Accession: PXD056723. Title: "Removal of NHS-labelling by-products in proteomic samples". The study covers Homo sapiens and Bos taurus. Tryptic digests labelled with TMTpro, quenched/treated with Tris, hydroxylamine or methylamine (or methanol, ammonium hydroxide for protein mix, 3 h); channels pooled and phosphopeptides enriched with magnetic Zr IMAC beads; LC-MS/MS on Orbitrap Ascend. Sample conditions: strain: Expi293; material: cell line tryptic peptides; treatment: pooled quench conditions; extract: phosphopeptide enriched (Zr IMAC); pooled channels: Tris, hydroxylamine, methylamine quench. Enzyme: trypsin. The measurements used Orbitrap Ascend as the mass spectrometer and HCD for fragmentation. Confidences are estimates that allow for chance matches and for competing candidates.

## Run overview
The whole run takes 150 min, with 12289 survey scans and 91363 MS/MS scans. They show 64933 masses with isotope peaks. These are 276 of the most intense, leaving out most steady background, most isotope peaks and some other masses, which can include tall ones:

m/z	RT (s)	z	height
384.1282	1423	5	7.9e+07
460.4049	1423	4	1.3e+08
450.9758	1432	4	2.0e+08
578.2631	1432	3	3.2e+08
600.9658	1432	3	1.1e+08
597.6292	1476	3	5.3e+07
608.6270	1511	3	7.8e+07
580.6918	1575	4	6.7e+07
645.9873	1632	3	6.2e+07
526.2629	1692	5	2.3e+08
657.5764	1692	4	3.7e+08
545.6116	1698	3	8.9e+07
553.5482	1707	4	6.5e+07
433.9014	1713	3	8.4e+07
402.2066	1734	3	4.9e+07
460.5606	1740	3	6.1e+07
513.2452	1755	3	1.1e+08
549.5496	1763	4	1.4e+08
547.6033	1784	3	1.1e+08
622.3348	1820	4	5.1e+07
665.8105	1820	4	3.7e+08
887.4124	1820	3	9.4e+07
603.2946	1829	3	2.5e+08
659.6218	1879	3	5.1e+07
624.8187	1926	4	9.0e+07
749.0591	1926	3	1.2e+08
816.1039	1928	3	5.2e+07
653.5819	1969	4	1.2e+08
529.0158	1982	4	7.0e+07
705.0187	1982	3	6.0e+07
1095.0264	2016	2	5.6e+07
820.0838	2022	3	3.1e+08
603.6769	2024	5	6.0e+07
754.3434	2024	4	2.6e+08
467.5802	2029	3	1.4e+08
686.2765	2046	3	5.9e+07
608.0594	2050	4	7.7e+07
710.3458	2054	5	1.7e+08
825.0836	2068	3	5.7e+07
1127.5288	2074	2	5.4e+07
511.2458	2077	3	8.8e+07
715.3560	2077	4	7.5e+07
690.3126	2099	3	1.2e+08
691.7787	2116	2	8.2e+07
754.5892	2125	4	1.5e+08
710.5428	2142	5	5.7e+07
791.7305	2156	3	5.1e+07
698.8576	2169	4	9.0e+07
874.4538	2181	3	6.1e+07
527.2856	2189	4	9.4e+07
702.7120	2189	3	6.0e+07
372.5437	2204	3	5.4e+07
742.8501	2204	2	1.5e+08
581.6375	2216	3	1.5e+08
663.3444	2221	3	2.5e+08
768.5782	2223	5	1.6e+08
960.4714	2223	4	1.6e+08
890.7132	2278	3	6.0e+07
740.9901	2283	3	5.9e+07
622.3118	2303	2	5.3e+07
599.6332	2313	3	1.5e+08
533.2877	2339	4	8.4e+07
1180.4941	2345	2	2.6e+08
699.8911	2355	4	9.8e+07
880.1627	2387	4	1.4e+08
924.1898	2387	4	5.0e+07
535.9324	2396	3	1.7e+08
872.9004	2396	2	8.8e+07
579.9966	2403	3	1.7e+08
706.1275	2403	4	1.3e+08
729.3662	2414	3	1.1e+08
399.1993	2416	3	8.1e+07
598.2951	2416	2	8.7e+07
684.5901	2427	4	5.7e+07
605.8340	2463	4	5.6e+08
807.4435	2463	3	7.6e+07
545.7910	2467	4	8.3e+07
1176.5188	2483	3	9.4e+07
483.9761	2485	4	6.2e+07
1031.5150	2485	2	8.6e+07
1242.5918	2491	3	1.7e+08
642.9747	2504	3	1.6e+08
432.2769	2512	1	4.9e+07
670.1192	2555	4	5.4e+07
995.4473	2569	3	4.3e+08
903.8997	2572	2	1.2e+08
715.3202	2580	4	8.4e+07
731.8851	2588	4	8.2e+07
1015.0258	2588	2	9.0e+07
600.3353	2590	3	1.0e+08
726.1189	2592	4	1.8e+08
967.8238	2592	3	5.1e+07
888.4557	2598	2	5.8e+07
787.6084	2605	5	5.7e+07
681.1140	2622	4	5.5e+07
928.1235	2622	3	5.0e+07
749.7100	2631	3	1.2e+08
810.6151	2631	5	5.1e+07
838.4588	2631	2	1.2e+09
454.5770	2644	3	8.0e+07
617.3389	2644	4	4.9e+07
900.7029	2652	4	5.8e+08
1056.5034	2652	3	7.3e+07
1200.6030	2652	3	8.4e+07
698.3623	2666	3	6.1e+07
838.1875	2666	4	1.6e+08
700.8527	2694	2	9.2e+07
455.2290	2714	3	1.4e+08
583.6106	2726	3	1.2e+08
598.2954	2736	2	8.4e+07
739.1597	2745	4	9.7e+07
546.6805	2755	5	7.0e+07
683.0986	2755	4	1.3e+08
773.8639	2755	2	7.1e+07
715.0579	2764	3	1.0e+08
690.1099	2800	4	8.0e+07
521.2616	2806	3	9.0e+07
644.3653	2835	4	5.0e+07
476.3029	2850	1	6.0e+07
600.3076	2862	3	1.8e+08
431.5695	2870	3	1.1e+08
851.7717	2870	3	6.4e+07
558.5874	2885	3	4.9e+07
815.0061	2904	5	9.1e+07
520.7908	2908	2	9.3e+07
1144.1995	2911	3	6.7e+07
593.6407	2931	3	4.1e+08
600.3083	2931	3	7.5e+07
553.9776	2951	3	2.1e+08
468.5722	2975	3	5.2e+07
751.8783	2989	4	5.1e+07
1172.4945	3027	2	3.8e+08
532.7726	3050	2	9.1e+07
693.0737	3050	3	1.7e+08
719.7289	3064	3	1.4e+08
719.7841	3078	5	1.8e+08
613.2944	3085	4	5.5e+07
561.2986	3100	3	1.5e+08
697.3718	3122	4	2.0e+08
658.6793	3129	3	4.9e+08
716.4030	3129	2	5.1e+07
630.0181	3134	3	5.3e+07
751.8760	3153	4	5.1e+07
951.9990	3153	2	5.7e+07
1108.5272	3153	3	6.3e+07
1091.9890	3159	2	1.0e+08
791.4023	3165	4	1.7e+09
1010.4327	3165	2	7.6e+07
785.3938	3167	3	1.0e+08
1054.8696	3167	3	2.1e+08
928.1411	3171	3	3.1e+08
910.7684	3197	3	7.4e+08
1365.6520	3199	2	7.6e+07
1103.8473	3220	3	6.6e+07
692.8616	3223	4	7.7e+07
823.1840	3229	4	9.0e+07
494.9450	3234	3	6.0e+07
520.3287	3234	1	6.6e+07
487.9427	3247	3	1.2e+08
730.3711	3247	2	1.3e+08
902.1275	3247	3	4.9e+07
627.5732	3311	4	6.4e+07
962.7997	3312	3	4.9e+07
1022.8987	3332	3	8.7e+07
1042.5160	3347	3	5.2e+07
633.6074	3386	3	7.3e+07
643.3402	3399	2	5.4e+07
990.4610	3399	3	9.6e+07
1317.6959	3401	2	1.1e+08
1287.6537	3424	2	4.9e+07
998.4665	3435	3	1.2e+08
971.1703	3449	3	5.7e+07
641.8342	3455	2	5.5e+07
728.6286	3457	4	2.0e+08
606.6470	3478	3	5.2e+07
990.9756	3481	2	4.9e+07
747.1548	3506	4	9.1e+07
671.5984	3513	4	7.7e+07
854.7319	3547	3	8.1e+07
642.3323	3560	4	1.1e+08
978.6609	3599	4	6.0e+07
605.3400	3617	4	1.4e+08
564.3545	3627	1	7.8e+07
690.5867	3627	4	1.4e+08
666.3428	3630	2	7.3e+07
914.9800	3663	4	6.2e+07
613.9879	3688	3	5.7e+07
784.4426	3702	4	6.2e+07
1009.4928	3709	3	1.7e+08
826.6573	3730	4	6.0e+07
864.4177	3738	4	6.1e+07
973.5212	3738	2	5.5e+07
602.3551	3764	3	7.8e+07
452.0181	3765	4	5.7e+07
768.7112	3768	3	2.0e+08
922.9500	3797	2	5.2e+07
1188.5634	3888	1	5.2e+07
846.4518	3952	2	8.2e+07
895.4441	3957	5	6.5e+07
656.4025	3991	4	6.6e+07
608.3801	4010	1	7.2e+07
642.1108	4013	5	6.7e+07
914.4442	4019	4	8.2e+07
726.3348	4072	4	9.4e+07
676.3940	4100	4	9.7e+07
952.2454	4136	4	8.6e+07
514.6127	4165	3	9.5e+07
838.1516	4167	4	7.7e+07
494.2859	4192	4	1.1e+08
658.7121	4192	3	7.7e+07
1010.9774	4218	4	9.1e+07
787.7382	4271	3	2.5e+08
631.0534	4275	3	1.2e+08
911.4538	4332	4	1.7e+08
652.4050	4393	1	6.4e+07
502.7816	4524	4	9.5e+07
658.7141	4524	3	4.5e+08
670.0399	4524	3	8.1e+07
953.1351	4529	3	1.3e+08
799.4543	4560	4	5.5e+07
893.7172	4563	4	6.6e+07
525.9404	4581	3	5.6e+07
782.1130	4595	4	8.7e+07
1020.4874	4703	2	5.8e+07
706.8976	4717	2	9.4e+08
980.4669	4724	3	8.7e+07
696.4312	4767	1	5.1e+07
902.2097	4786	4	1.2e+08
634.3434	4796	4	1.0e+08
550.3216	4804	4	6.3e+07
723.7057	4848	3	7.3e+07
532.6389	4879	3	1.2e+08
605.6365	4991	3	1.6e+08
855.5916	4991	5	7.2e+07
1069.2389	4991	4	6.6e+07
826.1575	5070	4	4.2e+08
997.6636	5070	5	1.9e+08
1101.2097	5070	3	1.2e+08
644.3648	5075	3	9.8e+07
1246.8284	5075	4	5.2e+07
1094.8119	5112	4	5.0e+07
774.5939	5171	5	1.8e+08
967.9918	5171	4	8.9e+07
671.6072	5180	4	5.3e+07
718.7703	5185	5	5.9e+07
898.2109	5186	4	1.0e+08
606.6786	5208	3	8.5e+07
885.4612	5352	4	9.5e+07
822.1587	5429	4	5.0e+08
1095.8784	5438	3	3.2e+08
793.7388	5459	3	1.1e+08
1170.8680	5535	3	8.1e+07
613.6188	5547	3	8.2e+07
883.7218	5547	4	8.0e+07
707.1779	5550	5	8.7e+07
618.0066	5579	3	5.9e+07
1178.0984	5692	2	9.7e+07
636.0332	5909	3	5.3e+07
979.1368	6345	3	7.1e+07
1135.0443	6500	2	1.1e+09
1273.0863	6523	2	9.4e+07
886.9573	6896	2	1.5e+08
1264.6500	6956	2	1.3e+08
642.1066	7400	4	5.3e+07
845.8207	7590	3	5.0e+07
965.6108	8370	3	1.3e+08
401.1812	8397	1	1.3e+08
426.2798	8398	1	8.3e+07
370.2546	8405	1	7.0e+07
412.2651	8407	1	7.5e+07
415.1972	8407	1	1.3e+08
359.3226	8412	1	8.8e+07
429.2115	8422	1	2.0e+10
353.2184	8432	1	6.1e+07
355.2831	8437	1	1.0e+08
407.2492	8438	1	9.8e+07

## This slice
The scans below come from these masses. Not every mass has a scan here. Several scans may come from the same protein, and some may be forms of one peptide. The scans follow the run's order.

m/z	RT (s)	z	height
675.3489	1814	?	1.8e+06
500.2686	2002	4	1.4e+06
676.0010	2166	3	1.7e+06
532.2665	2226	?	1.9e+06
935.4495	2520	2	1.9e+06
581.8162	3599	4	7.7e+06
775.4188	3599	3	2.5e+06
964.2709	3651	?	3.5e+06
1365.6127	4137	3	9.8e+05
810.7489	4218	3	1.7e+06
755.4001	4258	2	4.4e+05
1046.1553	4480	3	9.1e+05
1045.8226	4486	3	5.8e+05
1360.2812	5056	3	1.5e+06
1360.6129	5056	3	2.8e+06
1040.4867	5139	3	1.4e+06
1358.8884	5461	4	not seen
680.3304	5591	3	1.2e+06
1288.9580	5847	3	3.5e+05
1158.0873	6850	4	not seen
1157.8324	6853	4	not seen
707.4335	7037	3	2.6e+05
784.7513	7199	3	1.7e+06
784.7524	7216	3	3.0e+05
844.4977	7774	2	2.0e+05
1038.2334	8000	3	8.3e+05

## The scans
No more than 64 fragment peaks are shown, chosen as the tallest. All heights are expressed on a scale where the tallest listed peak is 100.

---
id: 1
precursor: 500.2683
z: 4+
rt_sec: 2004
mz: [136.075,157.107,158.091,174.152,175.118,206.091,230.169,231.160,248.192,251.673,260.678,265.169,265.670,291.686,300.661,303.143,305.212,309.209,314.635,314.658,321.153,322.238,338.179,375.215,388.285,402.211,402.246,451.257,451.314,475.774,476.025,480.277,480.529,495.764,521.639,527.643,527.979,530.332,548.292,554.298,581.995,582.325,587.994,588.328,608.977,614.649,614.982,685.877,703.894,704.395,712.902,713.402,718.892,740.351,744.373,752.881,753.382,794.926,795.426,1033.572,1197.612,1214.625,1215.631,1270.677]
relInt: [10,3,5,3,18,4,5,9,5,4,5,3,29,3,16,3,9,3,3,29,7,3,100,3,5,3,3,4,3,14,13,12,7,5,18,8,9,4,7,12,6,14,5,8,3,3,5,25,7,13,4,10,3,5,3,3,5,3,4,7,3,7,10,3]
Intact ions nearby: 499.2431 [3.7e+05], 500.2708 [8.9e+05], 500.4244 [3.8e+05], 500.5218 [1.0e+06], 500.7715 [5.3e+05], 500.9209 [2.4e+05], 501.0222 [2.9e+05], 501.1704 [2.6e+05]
Assignment: [+304.2071]-RS[+79.9663]PTK[+304.2071]SSLDYR
How sure: 0.98
Other contenders: none close
Source protein: RNA-binding protein 14 (RBM14, Q96PK6)
Peaks accounted for: 175.118 = y1, 338.179 = y2, 740.351 = y6, 685.877 = y9 2+, 231.160 = b1 2+, 314.658 = b2 2+, 554.298 = b9 3+, 157.107 = y1-H2O, 158.091 = y1-NH3, 321.153 = y2-NH3, 530.332 = b2-H3PO4, 265.670 = b2-H3PO4 2+, 475.774 = p-H3PO4 4+, 495.764 = p-H2O 4+, 136.075 = imm Y, 305.212 = tag ion, 476.025 = p-H3PO4 4+ iso1

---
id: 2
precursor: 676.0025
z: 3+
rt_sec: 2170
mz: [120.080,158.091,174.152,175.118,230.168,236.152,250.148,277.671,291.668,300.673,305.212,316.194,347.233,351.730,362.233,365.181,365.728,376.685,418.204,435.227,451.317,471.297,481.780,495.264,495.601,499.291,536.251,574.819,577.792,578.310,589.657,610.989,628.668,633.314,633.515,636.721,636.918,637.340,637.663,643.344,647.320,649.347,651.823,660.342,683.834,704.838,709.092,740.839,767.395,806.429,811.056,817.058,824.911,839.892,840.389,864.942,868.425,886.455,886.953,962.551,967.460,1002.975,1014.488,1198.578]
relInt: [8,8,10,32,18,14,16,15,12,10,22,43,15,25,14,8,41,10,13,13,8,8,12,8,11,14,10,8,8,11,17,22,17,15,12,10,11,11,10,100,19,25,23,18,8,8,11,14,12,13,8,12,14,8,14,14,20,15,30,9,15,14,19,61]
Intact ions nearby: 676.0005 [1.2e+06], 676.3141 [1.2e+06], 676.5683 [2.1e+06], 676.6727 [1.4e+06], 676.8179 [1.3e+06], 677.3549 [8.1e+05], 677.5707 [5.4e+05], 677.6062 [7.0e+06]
Assignment: [+304.2071]-RTS[+79.9663]VPSPEQPQPYR
How sure: 0.85
Other contenders: [+304.2071]-RT[+79.9663]SVPSPEQPQPYR, probability 0.05
The site of the modification is ambiguous.
Source protein: DENN domain-containing protein 1A (DENND1A, Q8TEH3)
Peaks accounted for (top candidate): 175.118 = y1, 660.342 = y5, 1014.488 = y8, 1198.578 = y10, 365.181 = b3 2+, 683.834 = b9 2+, 158.091 = y1-NH3, 418.204 = y3-NH3, 316.194 = b3-H3PO4 2+, 365.728 = b4-H3PO4 2+, 643.344 = p-H3PO4 3+, 305.212 = tag ion

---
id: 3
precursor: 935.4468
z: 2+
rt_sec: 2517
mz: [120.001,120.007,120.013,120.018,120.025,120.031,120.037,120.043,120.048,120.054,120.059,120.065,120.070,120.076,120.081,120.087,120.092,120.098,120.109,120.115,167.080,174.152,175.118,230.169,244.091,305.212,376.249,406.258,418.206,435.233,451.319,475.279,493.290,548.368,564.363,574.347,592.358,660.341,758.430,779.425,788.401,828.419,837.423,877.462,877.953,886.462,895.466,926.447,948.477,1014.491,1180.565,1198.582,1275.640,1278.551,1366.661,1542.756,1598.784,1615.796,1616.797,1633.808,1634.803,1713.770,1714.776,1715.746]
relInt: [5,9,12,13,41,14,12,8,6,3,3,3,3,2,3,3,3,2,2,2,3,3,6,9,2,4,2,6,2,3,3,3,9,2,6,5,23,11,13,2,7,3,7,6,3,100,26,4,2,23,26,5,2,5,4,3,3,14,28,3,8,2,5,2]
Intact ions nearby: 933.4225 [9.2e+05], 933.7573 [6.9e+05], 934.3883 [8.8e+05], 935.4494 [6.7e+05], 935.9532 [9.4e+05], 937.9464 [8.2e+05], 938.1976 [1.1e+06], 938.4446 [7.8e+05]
Against scan 2, this peptide measures about 156.11 Da lighter. The peaks in common include that scan's y1, y5 and y8.
Assignment: [+304.2071]-TSVPS[+79.9663]PEQPQPYR
How sure: 0.99
Other contenders: none close
Source protein: DENN domain-containing protein 1A (DENND1A, Q8TEH3)
Peaks accounted for: 175.118 = y1, 435.233 = y3, 660.341 = y5, 788.401 = y6, 1014.491 = y8, 1278.551 = y10, 406.258 = b1, 493.290 = b2, 592.358 = b3, 418.206 = y3-NH3, 1180.565 = y10-H3PO4, 1366.661 = y12-H3PO4, 475.279 = b2-H2O, 574.347 = b3-H2O, 758.430 = b5-H3PO4, 564.363 = a3, 886.462 = p-H3PO4 2+, 926.447 = p-H2O 2+, 305.212 = tag ion

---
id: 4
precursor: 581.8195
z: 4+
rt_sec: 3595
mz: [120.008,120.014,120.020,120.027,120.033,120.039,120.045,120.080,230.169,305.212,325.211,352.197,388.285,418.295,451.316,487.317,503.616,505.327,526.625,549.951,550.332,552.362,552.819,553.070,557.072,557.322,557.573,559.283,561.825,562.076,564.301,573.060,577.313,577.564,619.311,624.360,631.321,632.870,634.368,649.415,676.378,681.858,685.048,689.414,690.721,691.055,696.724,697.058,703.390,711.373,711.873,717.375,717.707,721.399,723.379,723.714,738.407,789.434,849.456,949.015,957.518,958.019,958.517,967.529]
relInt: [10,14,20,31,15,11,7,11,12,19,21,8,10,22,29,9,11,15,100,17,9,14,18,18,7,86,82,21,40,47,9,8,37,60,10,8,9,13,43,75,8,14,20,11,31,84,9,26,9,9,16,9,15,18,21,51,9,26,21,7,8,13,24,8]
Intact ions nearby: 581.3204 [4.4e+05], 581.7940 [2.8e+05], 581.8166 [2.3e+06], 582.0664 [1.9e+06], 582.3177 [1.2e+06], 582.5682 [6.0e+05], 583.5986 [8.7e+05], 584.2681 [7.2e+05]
Assignment: [+304.2071]-LSESQLSFRRS[+79.9663]PTK[+304.2071]
How sure: 0.95
Other contenders: [+304.2071]-LSESQLS[+79.9663]FRRSPTK[+304.2071], probability 0.05
The site of the modification is ambiguous.
Source protein: RNA-binding protein 14 (RBM14, Q96PK6)
Peaks accounted for (top candidate): 451.316 = y1, 552.362 = y2, 649.415 = y3, 325.211 = y3 2+, 681.858 = y8 2+, 738.407 = y9 2+, 564.301 = y11 3+, 418.295 = b1, 505.327 = b2, 634.368 = b3, 721.399 = b4, 849.456 = b5, 503.616 = b10 3+, 559.283 = b11 3+, 632.870 = y8-H3PO4 2+, 689.414 = y9-H3PO4 2+, 487.317 = b2-H2O, 703.390 = b4-H2O, 789.434 = b11-H3PO4 2+, 557.322 = p-H3PO4 4+, 577.313 = p-H2O 4+, 577.564 = p-NH3 4+, 120.080 = imm F, 305.212 = tag ion, 557.573 = p-H3PO4 4+ iso1

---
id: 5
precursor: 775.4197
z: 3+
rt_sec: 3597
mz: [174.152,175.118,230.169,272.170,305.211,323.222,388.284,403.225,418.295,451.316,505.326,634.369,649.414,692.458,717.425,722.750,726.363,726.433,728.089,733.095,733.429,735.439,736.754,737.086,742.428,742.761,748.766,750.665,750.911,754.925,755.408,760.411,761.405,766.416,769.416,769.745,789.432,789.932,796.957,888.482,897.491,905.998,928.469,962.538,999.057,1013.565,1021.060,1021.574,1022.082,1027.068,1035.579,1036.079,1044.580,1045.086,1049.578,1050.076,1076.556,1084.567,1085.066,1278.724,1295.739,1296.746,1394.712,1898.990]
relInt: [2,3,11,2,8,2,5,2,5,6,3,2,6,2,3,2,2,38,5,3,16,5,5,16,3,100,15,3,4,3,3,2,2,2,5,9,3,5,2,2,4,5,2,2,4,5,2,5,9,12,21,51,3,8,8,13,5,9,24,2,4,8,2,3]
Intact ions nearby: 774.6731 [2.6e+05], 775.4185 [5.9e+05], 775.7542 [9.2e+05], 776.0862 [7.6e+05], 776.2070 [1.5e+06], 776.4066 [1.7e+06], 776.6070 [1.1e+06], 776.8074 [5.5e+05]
Same neutral mass as scan 4, in a different charge state and at about the same time. The peaks in common include scan 4's b1, b2, b3, y1 and y3.
Assignment: [+304.2071]-LSESQLSFRRS[+79.9663]PTK[+304.2071]
How sure: 0.98
Other contenders: none close
Source protein: RNA-binding protein 14 (RBM14, Q96PK6)
Peaks accounted for: 451.316 = y1, 649.414 = y3, 418.295 = b1, 505.326 = b2, 634.369 = b3, 962.538 = b6, 1049.578 = b7, 754.925 = b10 2+, 796.957 = y11-H3PO4 2+, 789.432 = b11-H3PO4 2+, 888.482 = b13-H3PO4 2+, 928.469 = b13-H2O 2+, 1021.574 = a7, 742.761 = p-H3PO4 3+, 769.416 = p-H2O 3+, 769.745 = p-NH3 3+, 305.211 = tag ion

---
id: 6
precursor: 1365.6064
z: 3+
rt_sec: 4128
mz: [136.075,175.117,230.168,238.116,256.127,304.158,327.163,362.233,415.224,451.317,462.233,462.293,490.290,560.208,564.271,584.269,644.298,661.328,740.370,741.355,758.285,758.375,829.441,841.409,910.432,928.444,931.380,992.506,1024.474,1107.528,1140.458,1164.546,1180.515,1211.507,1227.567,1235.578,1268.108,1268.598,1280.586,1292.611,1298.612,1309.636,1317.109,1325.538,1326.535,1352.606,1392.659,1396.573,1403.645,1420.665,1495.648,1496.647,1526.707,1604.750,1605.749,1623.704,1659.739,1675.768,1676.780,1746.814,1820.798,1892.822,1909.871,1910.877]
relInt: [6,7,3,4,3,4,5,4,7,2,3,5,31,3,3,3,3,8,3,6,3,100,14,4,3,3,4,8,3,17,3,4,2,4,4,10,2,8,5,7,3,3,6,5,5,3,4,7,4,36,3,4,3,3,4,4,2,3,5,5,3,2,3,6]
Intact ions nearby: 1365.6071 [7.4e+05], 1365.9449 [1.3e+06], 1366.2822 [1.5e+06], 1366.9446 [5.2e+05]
Assignment: [+304.2071]-GQPGNAYDGAGQPSAAYLSM[+15.9949]SQGAVANANST[+79.9663]PPPYER
How sure: 0.80
Other contenders: [+304.2071]-GQPGNAYDGAGQPSAAYLSM[+15.9949]SQGAVANANS[+79.9663]TPPPYER, probability 0.15
The site of the modification is ambiguous.
Source protein: RNA-binding protein 14 (RBM14, Q96PK6)
Peaks accounted for (top candidate): 175.117 = y1, 304.158 = y2, 564.271 = y4, 661.328 = y5, 758.375 = y6, 1140.458 = y9, 1211.507 = y10, 1325.538 = y11, 1396.573 = y12, 1495.648 = y13, 1623.704 = y15, 362.233 = b1, 490.290 = b2, 829.441 = b6, 992.506 = b7, 1107.528 = b8, 1164.546 = b9, 1235.578 = b10, 1292.611 = b11, 1420.665 = b12, 1604.750 = b14, 1675.768 = b15, 1746.814 = b16, 1909.871 = b17, 644.298 = y5-NH3, 740.370 = y6-H2O, 741.355 = y6-NH3, 841.409 = y7-H3PO4, 928.444 = y8-H3PO4, 1227.567 = y11-H3PO4, 1298.612 = y12-H3PO4, 1820.798 = y17-H2O, 1403.645 = b12-NH3, 462.293 = a2, 238.116 = int PSA-H2O, 256.127 = int PSA, 327.163 = int PSAA, 584.269 = int PPPYE, 136.075 = imm Y, 1326.535 = y11 iso1, 1496.647 = y13 iso1, 1605.749 = b14 iso1, 1676.780 = b15 iso1, 1910.877 = b17 iso1

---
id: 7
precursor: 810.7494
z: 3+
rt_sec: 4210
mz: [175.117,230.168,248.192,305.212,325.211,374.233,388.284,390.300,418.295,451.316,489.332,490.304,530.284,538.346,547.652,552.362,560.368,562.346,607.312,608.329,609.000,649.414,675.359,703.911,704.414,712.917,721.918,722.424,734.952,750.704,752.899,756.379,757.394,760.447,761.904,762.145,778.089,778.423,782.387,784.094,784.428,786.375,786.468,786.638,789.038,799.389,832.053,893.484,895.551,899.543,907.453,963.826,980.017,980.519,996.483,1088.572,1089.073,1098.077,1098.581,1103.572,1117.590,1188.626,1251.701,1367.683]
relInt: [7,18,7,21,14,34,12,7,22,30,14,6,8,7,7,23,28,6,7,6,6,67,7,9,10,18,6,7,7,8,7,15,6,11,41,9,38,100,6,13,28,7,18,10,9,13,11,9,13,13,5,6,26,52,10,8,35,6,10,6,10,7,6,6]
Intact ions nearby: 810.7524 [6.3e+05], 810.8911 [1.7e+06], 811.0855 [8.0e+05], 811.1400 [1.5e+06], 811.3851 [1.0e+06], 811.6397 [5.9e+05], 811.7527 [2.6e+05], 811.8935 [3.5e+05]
Assignment: [+304.2071]-S[+79.9663]PPRASYVAPLTAQPATYR
How sure: 0.85
Other contenders: none close
Source protein: RNA-binding protein 14 (RBM14, Q96PK6)
Peaks accounted for: 175.117 = y1, 607.312 = y5, 907.453 = y8, 1117.590 = y10, 1188.626 = y11, 980.017 = y18 2+, 778.089 = p-H3PO4 3+, 305.212 = tag ion, 778.423 = p-H3PO4 3+ iso1, 980.519 = y18 2+ iso1

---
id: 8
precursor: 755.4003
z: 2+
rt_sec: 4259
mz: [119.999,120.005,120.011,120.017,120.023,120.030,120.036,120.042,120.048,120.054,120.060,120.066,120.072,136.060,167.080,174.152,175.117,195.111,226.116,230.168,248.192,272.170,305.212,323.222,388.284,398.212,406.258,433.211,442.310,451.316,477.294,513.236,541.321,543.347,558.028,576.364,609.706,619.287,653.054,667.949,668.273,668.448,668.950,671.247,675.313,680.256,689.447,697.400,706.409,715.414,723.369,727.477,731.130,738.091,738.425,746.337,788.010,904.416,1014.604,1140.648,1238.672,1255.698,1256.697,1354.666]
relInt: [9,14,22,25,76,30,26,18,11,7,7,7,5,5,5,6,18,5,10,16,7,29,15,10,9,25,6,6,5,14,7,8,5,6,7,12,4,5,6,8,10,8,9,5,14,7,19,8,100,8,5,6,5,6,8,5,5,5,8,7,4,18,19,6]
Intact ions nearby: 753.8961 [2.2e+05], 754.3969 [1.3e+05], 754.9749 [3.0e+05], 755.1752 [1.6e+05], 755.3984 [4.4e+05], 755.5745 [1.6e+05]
Assignment: unidentified

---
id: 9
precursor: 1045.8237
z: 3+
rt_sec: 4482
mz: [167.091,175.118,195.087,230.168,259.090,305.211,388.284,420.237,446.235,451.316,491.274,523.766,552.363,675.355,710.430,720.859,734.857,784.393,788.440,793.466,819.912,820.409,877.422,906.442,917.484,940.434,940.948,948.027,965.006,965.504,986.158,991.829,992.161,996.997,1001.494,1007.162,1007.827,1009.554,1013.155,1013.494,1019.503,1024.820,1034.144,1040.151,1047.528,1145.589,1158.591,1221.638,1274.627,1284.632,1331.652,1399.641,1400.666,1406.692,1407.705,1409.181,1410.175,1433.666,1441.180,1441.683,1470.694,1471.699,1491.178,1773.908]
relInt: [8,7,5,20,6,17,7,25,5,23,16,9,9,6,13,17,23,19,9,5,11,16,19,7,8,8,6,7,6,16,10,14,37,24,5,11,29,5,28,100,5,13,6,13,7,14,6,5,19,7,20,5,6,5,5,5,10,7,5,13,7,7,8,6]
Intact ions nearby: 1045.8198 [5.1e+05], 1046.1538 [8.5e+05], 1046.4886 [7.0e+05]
Assignment: [+304.2071]-DAPSLEEVEGHVADGS[+79.9663]ATEM[+15.9949]GTTK[+304.2071]
How sure: 0.95
Other contenders: none close
Source protein: Condensin complex subunit 2 (NCAPH, Q15003)
Peaks accounted for: 451.316 = y1, 552.363 = y2, 710.430 = y4, 1158.591 = y8, 420.237 = b1, 491.274 = b2, 675.355 = b4, 788.440 = b5, 917.484 = b6, 1145.589 = b8, 1274.627 = b9, 1331.652 = b10, 734.857 = b11 2+, 784.393 = b12 2+, 819.912 = b13 2+, 877.422 = b14 2+, 793.466 = y5-CH4SO, 1284.632 = y10-H3PO4, 1470.694 = y12-H3PO4, 1013.155 = p-H3PO4 3+, 1040.151 = p-NH3 3+, 305.211 = tag ion, 820.409 = b13 2+ iso1, 1471.699 = y12-H3PO4 iso1

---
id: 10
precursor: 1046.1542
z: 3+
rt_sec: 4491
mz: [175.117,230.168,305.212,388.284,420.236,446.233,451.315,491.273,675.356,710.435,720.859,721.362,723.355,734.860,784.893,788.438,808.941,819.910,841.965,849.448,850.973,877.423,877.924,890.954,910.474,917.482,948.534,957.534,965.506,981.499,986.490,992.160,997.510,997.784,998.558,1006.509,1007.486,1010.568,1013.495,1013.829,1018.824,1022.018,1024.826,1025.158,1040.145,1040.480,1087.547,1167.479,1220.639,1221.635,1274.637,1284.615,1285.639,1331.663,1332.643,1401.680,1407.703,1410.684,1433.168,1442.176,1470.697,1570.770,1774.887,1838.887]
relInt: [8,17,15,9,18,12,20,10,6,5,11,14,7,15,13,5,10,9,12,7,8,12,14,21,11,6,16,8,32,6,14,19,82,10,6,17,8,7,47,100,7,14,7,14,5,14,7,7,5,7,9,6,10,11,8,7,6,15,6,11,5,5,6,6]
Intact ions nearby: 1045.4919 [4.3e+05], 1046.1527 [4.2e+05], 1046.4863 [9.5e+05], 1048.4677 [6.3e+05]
Assignment: [+304.2071]-DAPSLEEVEGHVADGS[+79.9663]ATEM[+15.9949]GTTK[+304.2071] with an M+1 precursor
How sure: 0.95
Other contenders: none close
Source protein: Condensin complex subunit 2 (NCAPH, Q15003)
Peaks accounted for: 451.315 = y1, 710.435 = y4, 1087.547 = y7, 420.236 = b1, 491.273 = b2, 675.356 = b4, 788.438 = b5, 917.482 = b6, 1274.637 = b9, 1331.663 = b10, 734.860 = b11 2+, 819.910 = b13 2+, 877.423 = b14 2+, 1284.615 = y10-H3PO4, 1470.697 = y12-H3PO4, 1040.145 = p-NH3 3+, 305.212 = tag ion, 877.924 = b14 2+ iso1, 1040.480 = p-NH3 3+ iso1

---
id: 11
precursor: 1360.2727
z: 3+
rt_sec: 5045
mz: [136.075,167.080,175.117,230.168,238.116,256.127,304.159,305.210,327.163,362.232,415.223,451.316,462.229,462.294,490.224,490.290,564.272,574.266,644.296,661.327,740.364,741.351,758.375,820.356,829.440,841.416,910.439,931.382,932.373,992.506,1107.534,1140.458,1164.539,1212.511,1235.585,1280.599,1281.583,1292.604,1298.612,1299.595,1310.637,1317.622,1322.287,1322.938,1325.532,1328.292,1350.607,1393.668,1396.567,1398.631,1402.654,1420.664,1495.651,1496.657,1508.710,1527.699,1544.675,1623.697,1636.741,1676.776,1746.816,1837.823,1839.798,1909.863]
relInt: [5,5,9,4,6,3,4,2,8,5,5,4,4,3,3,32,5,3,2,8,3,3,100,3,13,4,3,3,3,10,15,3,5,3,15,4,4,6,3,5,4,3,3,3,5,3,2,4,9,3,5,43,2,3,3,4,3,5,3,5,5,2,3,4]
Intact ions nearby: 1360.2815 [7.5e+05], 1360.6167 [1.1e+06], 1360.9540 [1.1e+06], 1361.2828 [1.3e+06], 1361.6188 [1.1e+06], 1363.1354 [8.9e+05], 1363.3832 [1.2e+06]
Assignment: [+304.2071]-GQPGNAYDGAGQPSAAYLSMSQGAVANANST[+79.9663]PPPYER
How sure: 0.85
Other contenders: [+304.2071]-GQPGNAYDGAGQPSAAYLSMSQGAVANANS[+79.9663]TPPPYER, probability 0.15
The site of the modification is ambiguous.
Source protein: RNA-binding protein 14 (RBM14, Q96PK6)
Peaks accounted for (top candidate): 175.117 = y1, 304.159 = y2, 564.272 = y4, 661.327 = y5, 758.375 = y6, 1140.458 = y9, 1325.532 = y11, 1396.567 = y12, 1495.651 = y13, 1623.697 = y15, 362.232 = b1, 490.290 = b2, 829.440 = b6, 992.506 = b7, 1107.534 = b8, 1164.539 = b9, 1235.585 = b10, 1292.604 = b11, 1420.664 = b12, 1746.816 = b16, 1909.863 = b17, 644.296 = y5-NH3, 740.364 = y6-H2O, 741.351 = y6-NH3, 841.416 = y7-H3PO4, 1298.612 = y12-H3PO4, 1402.654 = b12-H2O, 462.294 = a2, 238.116 = int PSA-H2O, 256.127 = int PSA, 327.163 = int PSAA, 490.224 = int PSAAY, 136.075 = imm Y, 305.210 = tag ion, 1496.657 = y13 iso1

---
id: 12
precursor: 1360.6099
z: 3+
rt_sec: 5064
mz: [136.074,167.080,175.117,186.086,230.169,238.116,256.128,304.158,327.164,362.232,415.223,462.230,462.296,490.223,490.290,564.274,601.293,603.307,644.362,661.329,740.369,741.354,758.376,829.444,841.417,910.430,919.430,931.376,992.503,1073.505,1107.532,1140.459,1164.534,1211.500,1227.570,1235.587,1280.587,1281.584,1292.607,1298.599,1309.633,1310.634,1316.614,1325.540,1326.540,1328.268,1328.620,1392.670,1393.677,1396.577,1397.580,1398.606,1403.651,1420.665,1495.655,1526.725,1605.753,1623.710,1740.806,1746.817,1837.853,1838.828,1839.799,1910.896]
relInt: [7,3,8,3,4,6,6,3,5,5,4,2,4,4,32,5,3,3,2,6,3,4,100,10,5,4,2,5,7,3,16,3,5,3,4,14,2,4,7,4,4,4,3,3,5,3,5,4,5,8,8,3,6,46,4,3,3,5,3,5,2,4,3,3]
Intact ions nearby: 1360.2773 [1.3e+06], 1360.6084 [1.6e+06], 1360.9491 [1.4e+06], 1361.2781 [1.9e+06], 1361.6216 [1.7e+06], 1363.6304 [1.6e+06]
Assignment: [+304.2071]-GQPGNAYDGAGQPSAAYLSMSQGAVANANST[+79.9663]PPPYER with an M+1 precursor
How sure: 0.85
Other contenders: [+304.2071]-GQPGNAYDGAGQPSAAYLSMSQGAVANANS[+79.9663]TPPPYER with an M+1 precursor, probability 0.05; [+304.2071]-GQPGNAYDGAGQPSAAYLSMSQ[+0.9840]GAVANANST[+79.9663]PPPYER, probability 0.05
Source protein: RNA-binding protein 14 (RBM14, Q96PK6)
Peaks accounted for (top candidate): 175.117 = y1, 304.158 = y2, 564.274 = y4, 661.329 = y5, 758.376 = y6, 1140.459 = y9, 1211.500 = y10, 1325.540 = y11, 1396.577 = y12, 1495.655 = y13, 1623.710 = y15, 362.232 = b1, 490.290 = b2, 644.362 = b4, 829.444 = b6, 992.503 = b7, 1107.532 = b8, 1235.587 = b10, 1292.607 = b11, 1420.665 = b12, 1746.817 = b16, 740.369 = y6-H2O, 741.354 = y6-NH3, 841.417 = y7-H3PO4, 1227.570 = y11-H3PO4, 1298.599 = y12-H3PO4, 1740.806 = y17-H3PO4, 1403.651 = b12-NH3, 462.296 = a2, 1392.670 = a12, 186.086 = int NA, 238.116 = int PSA-H2O, 256.128 = int PSA, 327.164 = int PSAA, 490.223 = int PSAAY, 603.307 = int PSAAYL, 136.074 = imm Y, 1326.540 = y11 iso1, 1393.677 = a12 iso1, 1397.580 = y12 iso1

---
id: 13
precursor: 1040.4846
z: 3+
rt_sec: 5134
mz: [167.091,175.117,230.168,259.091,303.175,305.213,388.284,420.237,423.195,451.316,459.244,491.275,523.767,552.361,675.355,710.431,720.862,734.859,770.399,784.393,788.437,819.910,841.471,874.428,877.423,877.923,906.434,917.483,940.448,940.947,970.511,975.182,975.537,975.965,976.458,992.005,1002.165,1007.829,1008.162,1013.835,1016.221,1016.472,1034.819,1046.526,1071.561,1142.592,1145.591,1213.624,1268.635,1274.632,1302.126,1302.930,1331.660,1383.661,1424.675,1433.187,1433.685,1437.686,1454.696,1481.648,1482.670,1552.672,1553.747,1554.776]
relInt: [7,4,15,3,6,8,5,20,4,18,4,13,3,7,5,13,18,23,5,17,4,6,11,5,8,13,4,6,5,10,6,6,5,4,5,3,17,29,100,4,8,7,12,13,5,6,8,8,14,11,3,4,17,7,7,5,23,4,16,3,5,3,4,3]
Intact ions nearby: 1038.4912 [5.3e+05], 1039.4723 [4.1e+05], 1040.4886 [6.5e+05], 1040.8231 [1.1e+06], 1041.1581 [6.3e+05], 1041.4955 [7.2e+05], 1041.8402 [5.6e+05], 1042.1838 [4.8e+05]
Against scan 9, this peptide measures about 16.02 Da lighter. Shared peaks include that scan's b10, b11 2+, b12 2+, b13 2+, b14 2+, y1, y2 and y4. Shifted by that mass: scan 9's y8 to 1142.592.
Assignment: [+304.2071]-DAPSLEEVEGHVADGS[+79.9663]ATEMGTTK[+304.2071]
How sure: 0.99
Other contenders: none close
Source protein: Condensin complex subunit 2 (NCAPH, Q15003)
Peaks accounted for: 451.316 = y1, 552.361 = y2, 710.431 = y4, 841.471 = y5, 970.511 = y6, 1071.561 = y7, 1142.592 = y8, 1481.648 = y11, 1552.672 = y12, 420.237 = b1, 491.275 = b2, 675.355 = b4, 788.437 = b5, 917.483 = b6, 1046.526 = b7, 1145.591 = b8, 1274.632 = b9, 1331.660 = b10, 734.859 = b11 2+, 784.393 = b12 2+, 819.910 = b13 2+, 877.423 = b14 2+, 1268.635 = y10-H3PO4, 1383.661 = y11-H3PO4, 1454.696 = y12-H3PO4, 874.428 = y15-H3PO4 2+, 940.448 = b16-H3PO4 2+, 975.965 = b17-H3PO4 2+, 1007.829 = p-H3PO4 3+, 1034.819 = p-NH3 3+, 259.091 = int EE, 423.195 = int VEGH, 305.213 = tag ion, 877.923 = b14 2+ iso1, 940.947 = b16-H3PO4 2+ iso1, 976.458 = b17-H3PO4 2+ iso1, 1008.162 = p-H3PO4 3+ iso1

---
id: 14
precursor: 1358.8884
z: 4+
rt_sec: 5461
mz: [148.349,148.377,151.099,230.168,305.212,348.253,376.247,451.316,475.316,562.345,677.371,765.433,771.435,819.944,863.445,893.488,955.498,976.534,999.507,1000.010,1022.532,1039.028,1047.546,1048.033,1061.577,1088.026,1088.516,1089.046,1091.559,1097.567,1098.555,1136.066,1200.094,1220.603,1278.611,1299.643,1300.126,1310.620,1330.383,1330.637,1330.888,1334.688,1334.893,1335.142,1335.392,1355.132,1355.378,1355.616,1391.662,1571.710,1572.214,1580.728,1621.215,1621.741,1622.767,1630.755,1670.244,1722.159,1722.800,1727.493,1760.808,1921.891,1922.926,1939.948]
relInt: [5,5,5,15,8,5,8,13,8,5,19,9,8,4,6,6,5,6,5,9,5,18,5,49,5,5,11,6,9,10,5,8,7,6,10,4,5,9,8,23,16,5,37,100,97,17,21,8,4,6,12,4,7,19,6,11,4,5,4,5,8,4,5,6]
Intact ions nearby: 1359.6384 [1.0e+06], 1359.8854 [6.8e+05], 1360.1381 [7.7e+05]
Assignment: none found

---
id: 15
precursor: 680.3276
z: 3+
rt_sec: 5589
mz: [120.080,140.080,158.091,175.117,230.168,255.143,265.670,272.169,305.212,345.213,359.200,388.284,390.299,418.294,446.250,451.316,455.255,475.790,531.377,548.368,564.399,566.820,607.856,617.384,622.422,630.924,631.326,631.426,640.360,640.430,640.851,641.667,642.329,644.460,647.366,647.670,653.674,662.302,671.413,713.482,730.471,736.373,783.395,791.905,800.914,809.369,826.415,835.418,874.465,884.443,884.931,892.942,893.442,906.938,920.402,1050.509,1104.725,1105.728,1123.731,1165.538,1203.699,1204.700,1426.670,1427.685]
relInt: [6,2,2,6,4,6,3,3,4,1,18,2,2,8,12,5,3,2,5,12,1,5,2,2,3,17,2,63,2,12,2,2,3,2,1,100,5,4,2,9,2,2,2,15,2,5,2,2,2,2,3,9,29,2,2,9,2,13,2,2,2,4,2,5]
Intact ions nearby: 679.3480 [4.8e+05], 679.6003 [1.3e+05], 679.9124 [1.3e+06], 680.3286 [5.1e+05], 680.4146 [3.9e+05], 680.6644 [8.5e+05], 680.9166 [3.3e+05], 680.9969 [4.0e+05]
Assignment: [+304.2071]-S[+79.9663]RVFDLQFSTDSPR
How sure: 0.99
Other contenders: none close
Source protein: Condensin complex subunit 2 (NCAPH, Q15003)
Peaks accounted for: 175.117 = y1, 272.169 = y2, 359.200 = y3, 662.302 = y6, 809.369 = y7, 1050.509 = y9, 1165.538 = y10, 158.091 = y1-NH3, 255.143 = y2-NH3, 920.402 = y8-NH3, 265.670 = b2-H3PO4 2+, 446.250 = b5-H3PO4 2+, 566.820 = b7-H3PO4 2+, 640.360 = b8-H3PO4 2+, 791.905 = b11-H3PO4 2+, 835.418 = b12-H3PO4 2+, 647.670 = p-H3PO4 3+, 120.080 = imm F, 305.212 = tag ion

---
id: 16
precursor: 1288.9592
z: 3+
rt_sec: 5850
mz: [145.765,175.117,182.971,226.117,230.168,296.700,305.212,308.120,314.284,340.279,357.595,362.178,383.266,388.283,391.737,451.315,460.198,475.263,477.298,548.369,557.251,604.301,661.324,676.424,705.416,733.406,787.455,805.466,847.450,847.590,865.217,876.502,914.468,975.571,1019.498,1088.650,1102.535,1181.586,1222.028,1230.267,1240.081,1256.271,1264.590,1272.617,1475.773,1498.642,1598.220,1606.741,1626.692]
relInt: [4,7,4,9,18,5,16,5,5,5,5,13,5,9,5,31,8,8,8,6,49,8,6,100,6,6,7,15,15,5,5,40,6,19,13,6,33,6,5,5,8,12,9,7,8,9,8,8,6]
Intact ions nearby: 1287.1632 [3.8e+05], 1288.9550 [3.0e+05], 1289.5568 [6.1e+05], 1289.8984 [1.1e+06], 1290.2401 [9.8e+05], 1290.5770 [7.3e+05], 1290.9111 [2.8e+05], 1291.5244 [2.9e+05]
Assignment: [+304.2071]-TAQQNGDT[+79.9663]PEAQGLDITTYGESNLVAEPQK[+304.2071] with an M+1 precursor
How sure: 0.75
Other contenders: none close
Source protein: Condensin complex subunit 2 (NCAPH, Q15003), if the peptide is right
Peaks accounted for: 451.315 = y1, 676.424 = y3, 805.466 = y4, 876.502 = y5, 975.571 = y6, 1088.650 = y7, 477.298 = b2, 733.406 = b4, 847.450 = b5, 1019.498 = b7, 787.455 = y4-H2O, 1102.535 = b8-H3PO4, 705.416 = a4, 226.117 = int PQ, 305.212 = tag ion

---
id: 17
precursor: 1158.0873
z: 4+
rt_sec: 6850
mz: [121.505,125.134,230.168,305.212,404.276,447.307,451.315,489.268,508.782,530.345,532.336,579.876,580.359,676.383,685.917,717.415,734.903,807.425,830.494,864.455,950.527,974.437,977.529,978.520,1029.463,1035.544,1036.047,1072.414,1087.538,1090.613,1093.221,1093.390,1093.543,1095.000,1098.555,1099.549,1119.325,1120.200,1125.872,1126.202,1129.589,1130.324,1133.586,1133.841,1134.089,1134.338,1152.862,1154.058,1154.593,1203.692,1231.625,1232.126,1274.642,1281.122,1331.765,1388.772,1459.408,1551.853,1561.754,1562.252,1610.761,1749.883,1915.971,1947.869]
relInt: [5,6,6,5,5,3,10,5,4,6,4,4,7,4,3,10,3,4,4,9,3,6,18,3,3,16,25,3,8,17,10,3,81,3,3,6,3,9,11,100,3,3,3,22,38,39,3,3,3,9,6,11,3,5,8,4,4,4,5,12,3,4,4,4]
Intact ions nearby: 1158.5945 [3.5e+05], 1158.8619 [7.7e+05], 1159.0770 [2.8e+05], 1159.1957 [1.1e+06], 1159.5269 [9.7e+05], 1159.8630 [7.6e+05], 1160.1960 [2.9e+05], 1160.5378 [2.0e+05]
Assignment: [+304.2071]-MGFVHNFHES[+79.9663]NSLRPVAC[+57.0215]RHC[+57.0215]K[+304.2071]ALILGIY[+79.9663]K[+304.2071] with an M+2 precursor
How sure: 0.45
Other contenders: [+304.2071]-MGFVHNFHESNS[+79.9663]LRPVAC[+57.0215]RHC[+57.0215]K[+304.2071]ALILGIY[+79.9663]K[+304.2071] with an M+2 precursor, probability 0.35; [+304.2071]-MGFVHNFHES[+79.9663]N[+0.9840]SLRPVAC[+57.0215]RHC[+57.0215]K[+304.2071]ALILGIY[+79.9663]K[+304.2071] with an M+1 precursor, probability 0.05
Source protein: RAS guanyl releasing protein 2 (RASGRP2, A0AAF7AGK4, Bos taurus)
Peaks accounted for (top candidate): 451.315 = y1, 807.425 = y3, 977.529 = y5, 489.268 = y5 2+, 1090.613 = y6, 1203.692 = y7, 974.437 = b21 3+, 305.212 = tag ion

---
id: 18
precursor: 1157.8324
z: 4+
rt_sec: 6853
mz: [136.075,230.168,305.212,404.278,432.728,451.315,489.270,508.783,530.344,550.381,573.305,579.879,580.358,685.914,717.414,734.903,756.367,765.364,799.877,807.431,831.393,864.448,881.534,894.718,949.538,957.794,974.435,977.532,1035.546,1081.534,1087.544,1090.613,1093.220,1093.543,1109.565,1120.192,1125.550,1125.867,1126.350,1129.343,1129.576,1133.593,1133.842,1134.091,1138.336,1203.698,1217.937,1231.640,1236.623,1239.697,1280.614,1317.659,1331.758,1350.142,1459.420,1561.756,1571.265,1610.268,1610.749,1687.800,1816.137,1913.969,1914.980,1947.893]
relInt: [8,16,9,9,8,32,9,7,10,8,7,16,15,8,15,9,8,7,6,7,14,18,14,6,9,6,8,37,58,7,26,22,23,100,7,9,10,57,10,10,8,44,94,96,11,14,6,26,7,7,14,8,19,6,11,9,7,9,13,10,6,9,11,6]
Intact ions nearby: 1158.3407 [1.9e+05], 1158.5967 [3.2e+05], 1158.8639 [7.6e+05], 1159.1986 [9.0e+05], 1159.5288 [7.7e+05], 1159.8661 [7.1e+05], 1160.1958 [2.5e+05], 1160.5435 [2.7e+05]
Assignment: [+304.2071]-MGFVHNFHES[+79.9663]NSLRPVAC[+57.0215]RHC[+57.0215]K[+304.2071]ALILGIY[+79.9663]K[+304.2071] with an M+1 precursor
How sure: 0.15
Other contenders: [+304.2071]-MGFVHNFHESNS[+79.9663]LRPVAC[+57.0215]RHC[+57.0215]K[+304.2071]ALILGIY[+79.9663]K[+304.2071] with an M+1 precursor, probability 0.15; [+304.2071]-MGFVHN[+0.9840]FHES[+79.9663]NSLRPVAC[+57.0215]RHC[+57.0215]K[+304.2071]ALILGIY[+79.9663]K[+304.2071], probability 0.15; [+304.2071]-MGFVHNFHES[+79.9663]N[+0.9840]SLRPVAC[+57.0215]RHC[+57.0215]K[+304.2071]ALILGIY[+79.9663]K[+304.2071], probability 0.10
Source protein: RAS guanyl releasing protein 2 (RASGRP2, A0AAF7AGK4, Bos taurus), if the peptide is right
Peaks accounted for (top candidate): 451.315 = y1, 807.431 = y3, 864.448 = y4, 432.728 = y4 2+, 977.532 = y5, 489.270 = y5 2+, 1090.613 = y6, 1203.698 = y7, 974.435 = b21 3+, 136.075 = imm Y, 305.212 = tag ion

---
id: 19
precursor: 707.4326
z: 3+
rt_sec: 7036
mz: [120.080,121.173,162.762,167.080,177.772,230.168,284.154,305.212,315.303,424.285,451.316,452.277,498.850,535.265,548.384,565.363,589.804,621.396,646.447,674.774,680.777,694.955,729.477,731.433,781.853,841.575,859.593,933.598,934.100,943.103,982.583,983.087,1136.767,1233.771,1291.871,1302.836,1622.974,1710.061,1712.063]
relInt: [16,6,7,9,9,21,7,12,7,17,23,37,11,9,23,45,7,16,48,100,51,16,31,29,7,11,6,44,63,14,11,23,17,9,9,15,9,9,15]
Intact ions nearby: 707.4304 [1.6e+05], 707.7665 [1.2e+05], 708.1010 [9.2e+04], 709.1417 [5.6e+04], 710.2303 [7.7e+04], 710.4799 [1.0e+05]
Assignment: [+304.2071]-FLPS[+79.9663]PVVIK[+304.2071]K[+304.2071]
How sure: 0.99
Other contenders: none close
Source protein: Cullin-3 (CUL3, Q13618)
Peaks accounted for: 451.316 = y1, 498.850 = y3 2+, 548.384 = y4 2+, 1291.871 = y6, 646.447 = y6 2+, 452.277 = b1, 565.363 = b2, 729.477 = y8-H3PO4 2+, 731.433 = b4-H3PO4, 424.285 = a1, 674.774 = p-H3PO4 3+, 841.575 = int PVVIK[+304.2071], 120.080 = imm F, 305.212 = tag ion

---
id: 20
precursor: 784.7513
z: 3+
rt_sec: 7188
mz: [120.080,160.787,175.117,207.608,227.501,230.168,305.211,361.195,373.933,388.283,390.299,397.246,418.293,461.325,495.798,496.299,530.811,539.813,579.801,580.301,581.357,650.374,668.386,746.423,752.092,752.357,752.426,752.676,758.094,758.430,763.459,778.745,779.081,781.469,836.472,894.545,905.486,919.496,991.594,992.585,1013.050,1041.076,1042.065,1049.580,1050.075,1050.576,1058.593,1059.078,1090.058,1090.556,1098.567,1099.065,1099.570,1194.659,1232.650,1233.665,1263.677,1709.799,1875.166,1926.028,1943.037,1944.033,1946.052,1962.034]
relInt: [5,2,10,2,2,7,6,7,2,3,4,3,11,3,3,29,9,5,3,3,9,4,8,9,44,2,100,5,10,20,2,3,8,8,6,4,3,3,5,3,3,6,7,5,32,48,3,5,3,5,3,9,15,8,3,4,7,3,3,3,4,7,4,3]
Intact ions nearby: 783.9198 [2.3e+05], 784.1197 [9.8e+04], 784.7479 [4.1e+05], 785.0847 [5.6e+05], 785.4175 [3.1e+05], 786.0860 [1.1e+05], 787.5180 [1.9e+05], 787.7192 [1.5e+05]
Assignment: [+304.2071]-LYSILQGDS[+79.9663]PTK[+304.2071]WR
How sure: 0.99
Other contenders: none close
Source protein: U2 snRNP-associated SURP motif-containing protein (U2SURP, O15042)
Peaks accounted for: 175.117 = y1, 361.195 = y2, 397.246 = y3 2+, 991.594 = y5, 496.299 = y5 2+, 579.801 = y6 2+, 418.293 = b1, 581.357 = b2, 668.386 = b3, 781.469 = b4, 894.545 = b5, 1194.659 = b8, 530.811 = y6-H3PO4 2+, 1232.650 = y8-H3PO4, 650.374 = b3-H2O, 763.459 = b4-H2O, 1263.677 = b9-H3PO4, 390.299 = a1, 752.092 = p-H3PO4 3+, 778.745 = p-H2O 3+, 779.081 = p-NH3 3+, 305.211 = tag ion, 580.301 = y6 2+ iso1, 752.426 = p-H3PO4 3+ iso1

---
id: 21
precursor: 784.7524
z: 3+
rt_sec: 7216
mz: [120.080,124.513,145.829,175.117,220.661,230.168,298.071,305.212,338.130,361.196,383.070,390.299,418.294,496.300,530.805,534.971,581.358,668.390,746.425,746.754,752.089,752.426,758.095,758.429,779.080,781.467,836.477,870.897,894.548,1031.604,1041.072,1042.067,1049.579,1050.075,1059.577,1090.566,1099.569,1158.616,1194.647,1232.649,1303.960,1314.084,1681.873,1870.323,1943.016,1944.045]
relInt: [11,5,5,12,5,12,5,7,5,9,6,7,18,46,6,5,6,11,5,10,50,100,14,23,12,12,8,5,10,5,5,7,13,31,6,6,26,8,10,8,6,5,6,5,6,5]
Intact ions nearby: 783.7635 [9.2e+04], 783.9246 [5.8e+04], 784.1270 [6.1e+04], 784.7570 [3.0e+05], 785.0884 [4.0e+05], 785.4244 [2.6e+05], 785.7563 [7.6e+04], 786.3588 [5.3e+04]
The same precursor as scan 20 and at about the same time. The peaks in common include that scan's b2, b3, b4, b5, b8, y1, y2 and y5 2+.
Assignment: [+304.2071]-LYSILQGDS[+79.9663]PTK[+304.2071]WR
How sure: 0.90
Other contenders: [+304.2071]-LYSILQGDSPT[+79.9663]K[+304.2071]WR, probability 0.05
The site of the modification is ambiguous.
Source protein: U2 snRNP-associated SURP motif-containing protein (U2SURP, O15042)
Peaks accounted for (top candidate): 175.117 = y1, 361.196 = y2, 496.300 = y5 2+, 418.294 = b1, 581.358 = b2, 668.390 = b3, 781.467 = b4, 894.548 = b5, 1194.647 = b8, 530.805 = y6-H3PO4 2+, 1232.649 = y8-H3PO4, 390.299 = a1, 752.089 = p-H3PO4 3+, 779.080 = p-NH3 3+, 305.212 = tag ion, 752.426 = p-H3PO4 3+ iso1

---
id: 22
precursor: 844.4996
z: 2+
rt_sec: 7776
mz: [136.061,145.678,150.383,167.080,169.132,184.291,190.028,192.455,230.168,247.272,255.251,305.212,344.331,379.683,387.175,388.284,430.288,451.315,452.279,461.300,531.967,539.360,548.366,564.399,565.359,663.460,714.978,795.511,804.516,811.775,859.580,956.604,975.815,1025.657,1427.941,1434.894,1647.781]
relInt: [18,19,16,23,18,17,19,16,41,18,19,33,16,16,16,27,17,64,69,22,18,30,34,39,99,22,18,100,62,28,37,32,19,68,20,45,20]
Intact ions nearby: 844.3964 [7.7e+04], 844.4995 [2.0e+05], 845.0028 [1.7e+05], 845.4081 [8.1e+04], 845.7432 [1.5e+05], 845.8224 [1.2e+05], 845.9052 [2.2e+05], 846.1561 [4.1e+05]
Relative to scan 19, this peptide measures about 432.29 Da lighter. Recurring here: that scan's b1, b2 and y1. Shifted by that mass: scan 19's y6 to 859.580 (y5 here).
Assignment: [+304.2071]-FLPS[+79.9663]PVVIK[+304.2071]
How sure: 0.90
Other contenders: none close
Source protein: Cullin-3 (CUL3, Q13618)
Peaks accounted for: 451.315 = y1, 564.399 = y2, 663.460 = y3, 859.580 = y5, 430.288 = y5 2+, 452.279 = b1, 565.359 = b2, 1025.657 = y7-H3PO4, 795.511 = p-H3PO4 2+, 305.212 = tag ion

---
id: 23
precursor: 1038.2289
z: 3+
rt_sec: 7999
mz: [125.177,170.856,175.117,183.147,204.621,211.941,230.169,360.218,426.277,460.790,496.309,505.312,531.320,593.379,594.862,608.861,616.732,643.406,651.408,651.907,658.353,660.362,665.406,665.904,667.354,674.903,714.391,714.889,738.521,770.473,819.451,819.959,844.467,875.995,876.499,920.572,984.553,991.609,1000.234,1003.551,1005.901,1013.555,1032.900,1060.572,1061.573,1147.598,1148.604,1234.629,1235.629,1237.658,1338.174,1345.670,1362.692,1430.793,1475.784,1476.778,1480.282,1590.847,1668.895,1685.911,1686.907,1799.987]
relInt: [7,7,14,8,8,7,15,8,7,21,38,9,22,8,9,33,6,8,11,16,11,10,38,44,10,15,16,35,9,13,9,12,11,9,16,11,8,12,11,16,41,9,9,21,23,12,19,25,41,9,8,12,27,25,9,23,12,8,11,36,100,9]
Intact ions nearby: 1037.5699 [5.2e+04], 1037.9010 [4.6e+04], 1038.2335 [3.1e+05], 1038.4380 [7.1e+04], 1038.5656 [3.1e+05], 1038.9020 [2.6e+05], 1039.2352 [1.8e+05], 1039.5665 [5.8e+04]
Assignment: [+304.2071]-K[+304.2071]NS[+79.9663]APQLPLLQSSGPFVEGSIVR
How sure: 0.99
Other contenders: none close
Source protein: Structural maintenance of chromosomes protein 5 (SMC5, Q8IY18)
Peaks accounted for: 175.117 = y1, 531.320 = y5, 660.362 = y6, 1003.551 = y9, 1060.572 = y10, 1147.598 = y11, 1234.629 = y12, 1362.692 = y13, 1475.784 = y14, 1685.911 = y16, 426.277 = b2 2+, 714.391 = b7 2+, 819.451 = b9 2+, 875.995 = b10 2+, 1345.670 = y13-NH3, 1668.895 = y16-NH3, 920.572 = b3-H3PO4, 460.790 = b3-H3PO4 2+, 991.609 = b4-H3PO4, 496.309 = b4-H3PO4 2+, 608.861 = b6-H3PO4 2+, 665.406 = b7-H3PO4 2+, 770.473 = b9-H3PO4 2+, 665.904 = b7-H3PO4 2+ iso1, 819.959 = b9 2+ iso1, 876.499 = b10 2+ iso1, 1061.573 = y10 iso1

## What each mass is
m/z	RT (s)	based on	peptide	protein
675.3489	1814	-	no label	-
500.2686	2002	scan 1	[+304.2071]-RS[+79.9663]PTK[+304.2071]SSLDYR	RBM14
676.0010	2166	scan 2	[+304.2071]-RTS[+79.9663]VPSPEQPQPYR (site uncertain)	DENND1A
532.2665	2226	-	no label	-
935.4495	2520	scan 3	[+304.2071]-TSVPS[+79.9663]PEQPQPYR	DENND1A
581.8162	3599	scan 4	[+304.2071]-LSESQLSFRRS[+79.9663]PTK[+304.2071] (site uncertain)	RBM14
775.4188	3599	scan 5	[+304.2071]-LSESQLSFRRS[+79.9663]PTK[+304.2071]	RBM14
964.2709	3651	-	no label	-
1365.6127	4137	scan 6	[+304.2071]-GQPGNAYDGAGQPSAAYLSM[+15.9949]SQGAVANANST[+79.9663]PPPYER (site uncertain)	RBM14
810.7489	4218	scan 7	[+304.2071]-S[+79.9663]PPRASYVAPLTAQPATYR	RBM14
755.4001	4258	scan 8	no label	-
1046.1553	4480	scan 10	[+304.2071]-DAPSLEEVEGHVADGS[+79.9663]ATEM[+15.9949]GTTK[+304.2071] with an M+1 precursor	NCAPH
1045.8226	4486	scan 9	[+304.2071]-DAPSLEEVEGHVADGS[+79.9663]ATEM[+15.9949]GTTK[+304.2071]	NCAPH
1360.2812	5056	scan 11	[+304.2071]-GQPGNAYDGAGQPSAAYLSMSQGAVANANST[+79.9663]PPPYER (site uncertain)	RBM14
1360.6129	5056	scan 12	[+304.2071]-GQPGNAYDGAGQPSAAYLSMSQGAVANANST[+79.9663]PPPYER with an M+1 precursor (modification uncertain)	RBM14
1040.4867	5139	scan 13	[+304.2071]-DAPSLEEVEGHVADGS[+79.9663]ATEMGTTK[+304.2071]	NCAPH
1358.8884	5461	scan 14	no label	-
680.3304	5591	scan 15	[+304.2071]-S[+79.9663]RVFDLQFSTDSPR	NCAPH
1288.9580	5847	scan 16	[+304.2071]-TAQQNGDT[+79.9663]PEAQGLDITTYGESNLVAEPQK[+304.2071] with an M+1 precursor (uncertain)	NCAPH, if the peptide is right
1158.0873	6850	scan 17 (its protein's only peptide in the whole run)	[+304.2071]-MGFVHNFHES[+79.9663]NSLRPVAC[+57.0215]RHC[+57.0215]K[+304.2071]ALILGIY[+79.9663]K[+304.2071] with an M+2 precursor (modification uncertain)	RASGRP2 (rests on one peptide)
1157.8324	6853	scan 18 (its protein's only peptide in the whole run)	[+304.2071]-MGFVHNFHES[+79.9663]NSLRPVAC[+57.0215]RHC[+57.0215]K[+304.2071]ALILGIY[+79.9663]K[+304.2071] with an M+1 precursor (only a guess)	RASGRP2, if the peptide is right (rests on one peptide)
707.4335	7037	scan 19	[+304.2071]-FLPS[+79.9663]PVVIK[+304.2071]K[+304.2071]	CUL3
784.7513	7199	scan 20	[+304.2071]-LYSILQGDS[+79.9663]PTK[+304.2071]WR	U2SURP
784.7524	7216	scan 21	[+304.2071]-LYSILQGDS[+79.9663]PTK[+304.2071]WR (site uncertain)	U2SURP
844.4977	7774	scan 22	[+304.2071]-FLPS[+79.9663]PVVIK[+304.2071]	CUL3
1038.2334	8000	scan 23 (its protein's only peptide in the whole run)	[+304.2071]-K[+304.2071]NS[+79.9663]APQLPLLQSSGPFVEGSIVR	SMC5 (rests on one peptide)

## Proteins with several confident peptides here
- Scans 1, 4, 5, 6, 7, 11 and 12: 4 peptides of RNA-binding protein 14 (RBM14, Q96PK6). These scans cover residues 220-238, 542-578 and 617-636 of its 669 residues.
- Scans 2 and 3: 2 peptides of DENN domain-containing protein 1A (DENND1A, Q8TEH3). These scans cover residues 518-531 of its 1009 residues.
- Scans 9, 10, 13 and 15: 2 peptides of Condensin complex subunit 2 (NCAPH, Q15003). These scans cover residues 70-83 and 186-209 of its 741 residues. Scan 16 may belong here too.
- Scans 19 and 22: 2 peptides of Cullin-3 (CUL3, Q13618). These scans cover residues 734-743 of its 768 residues.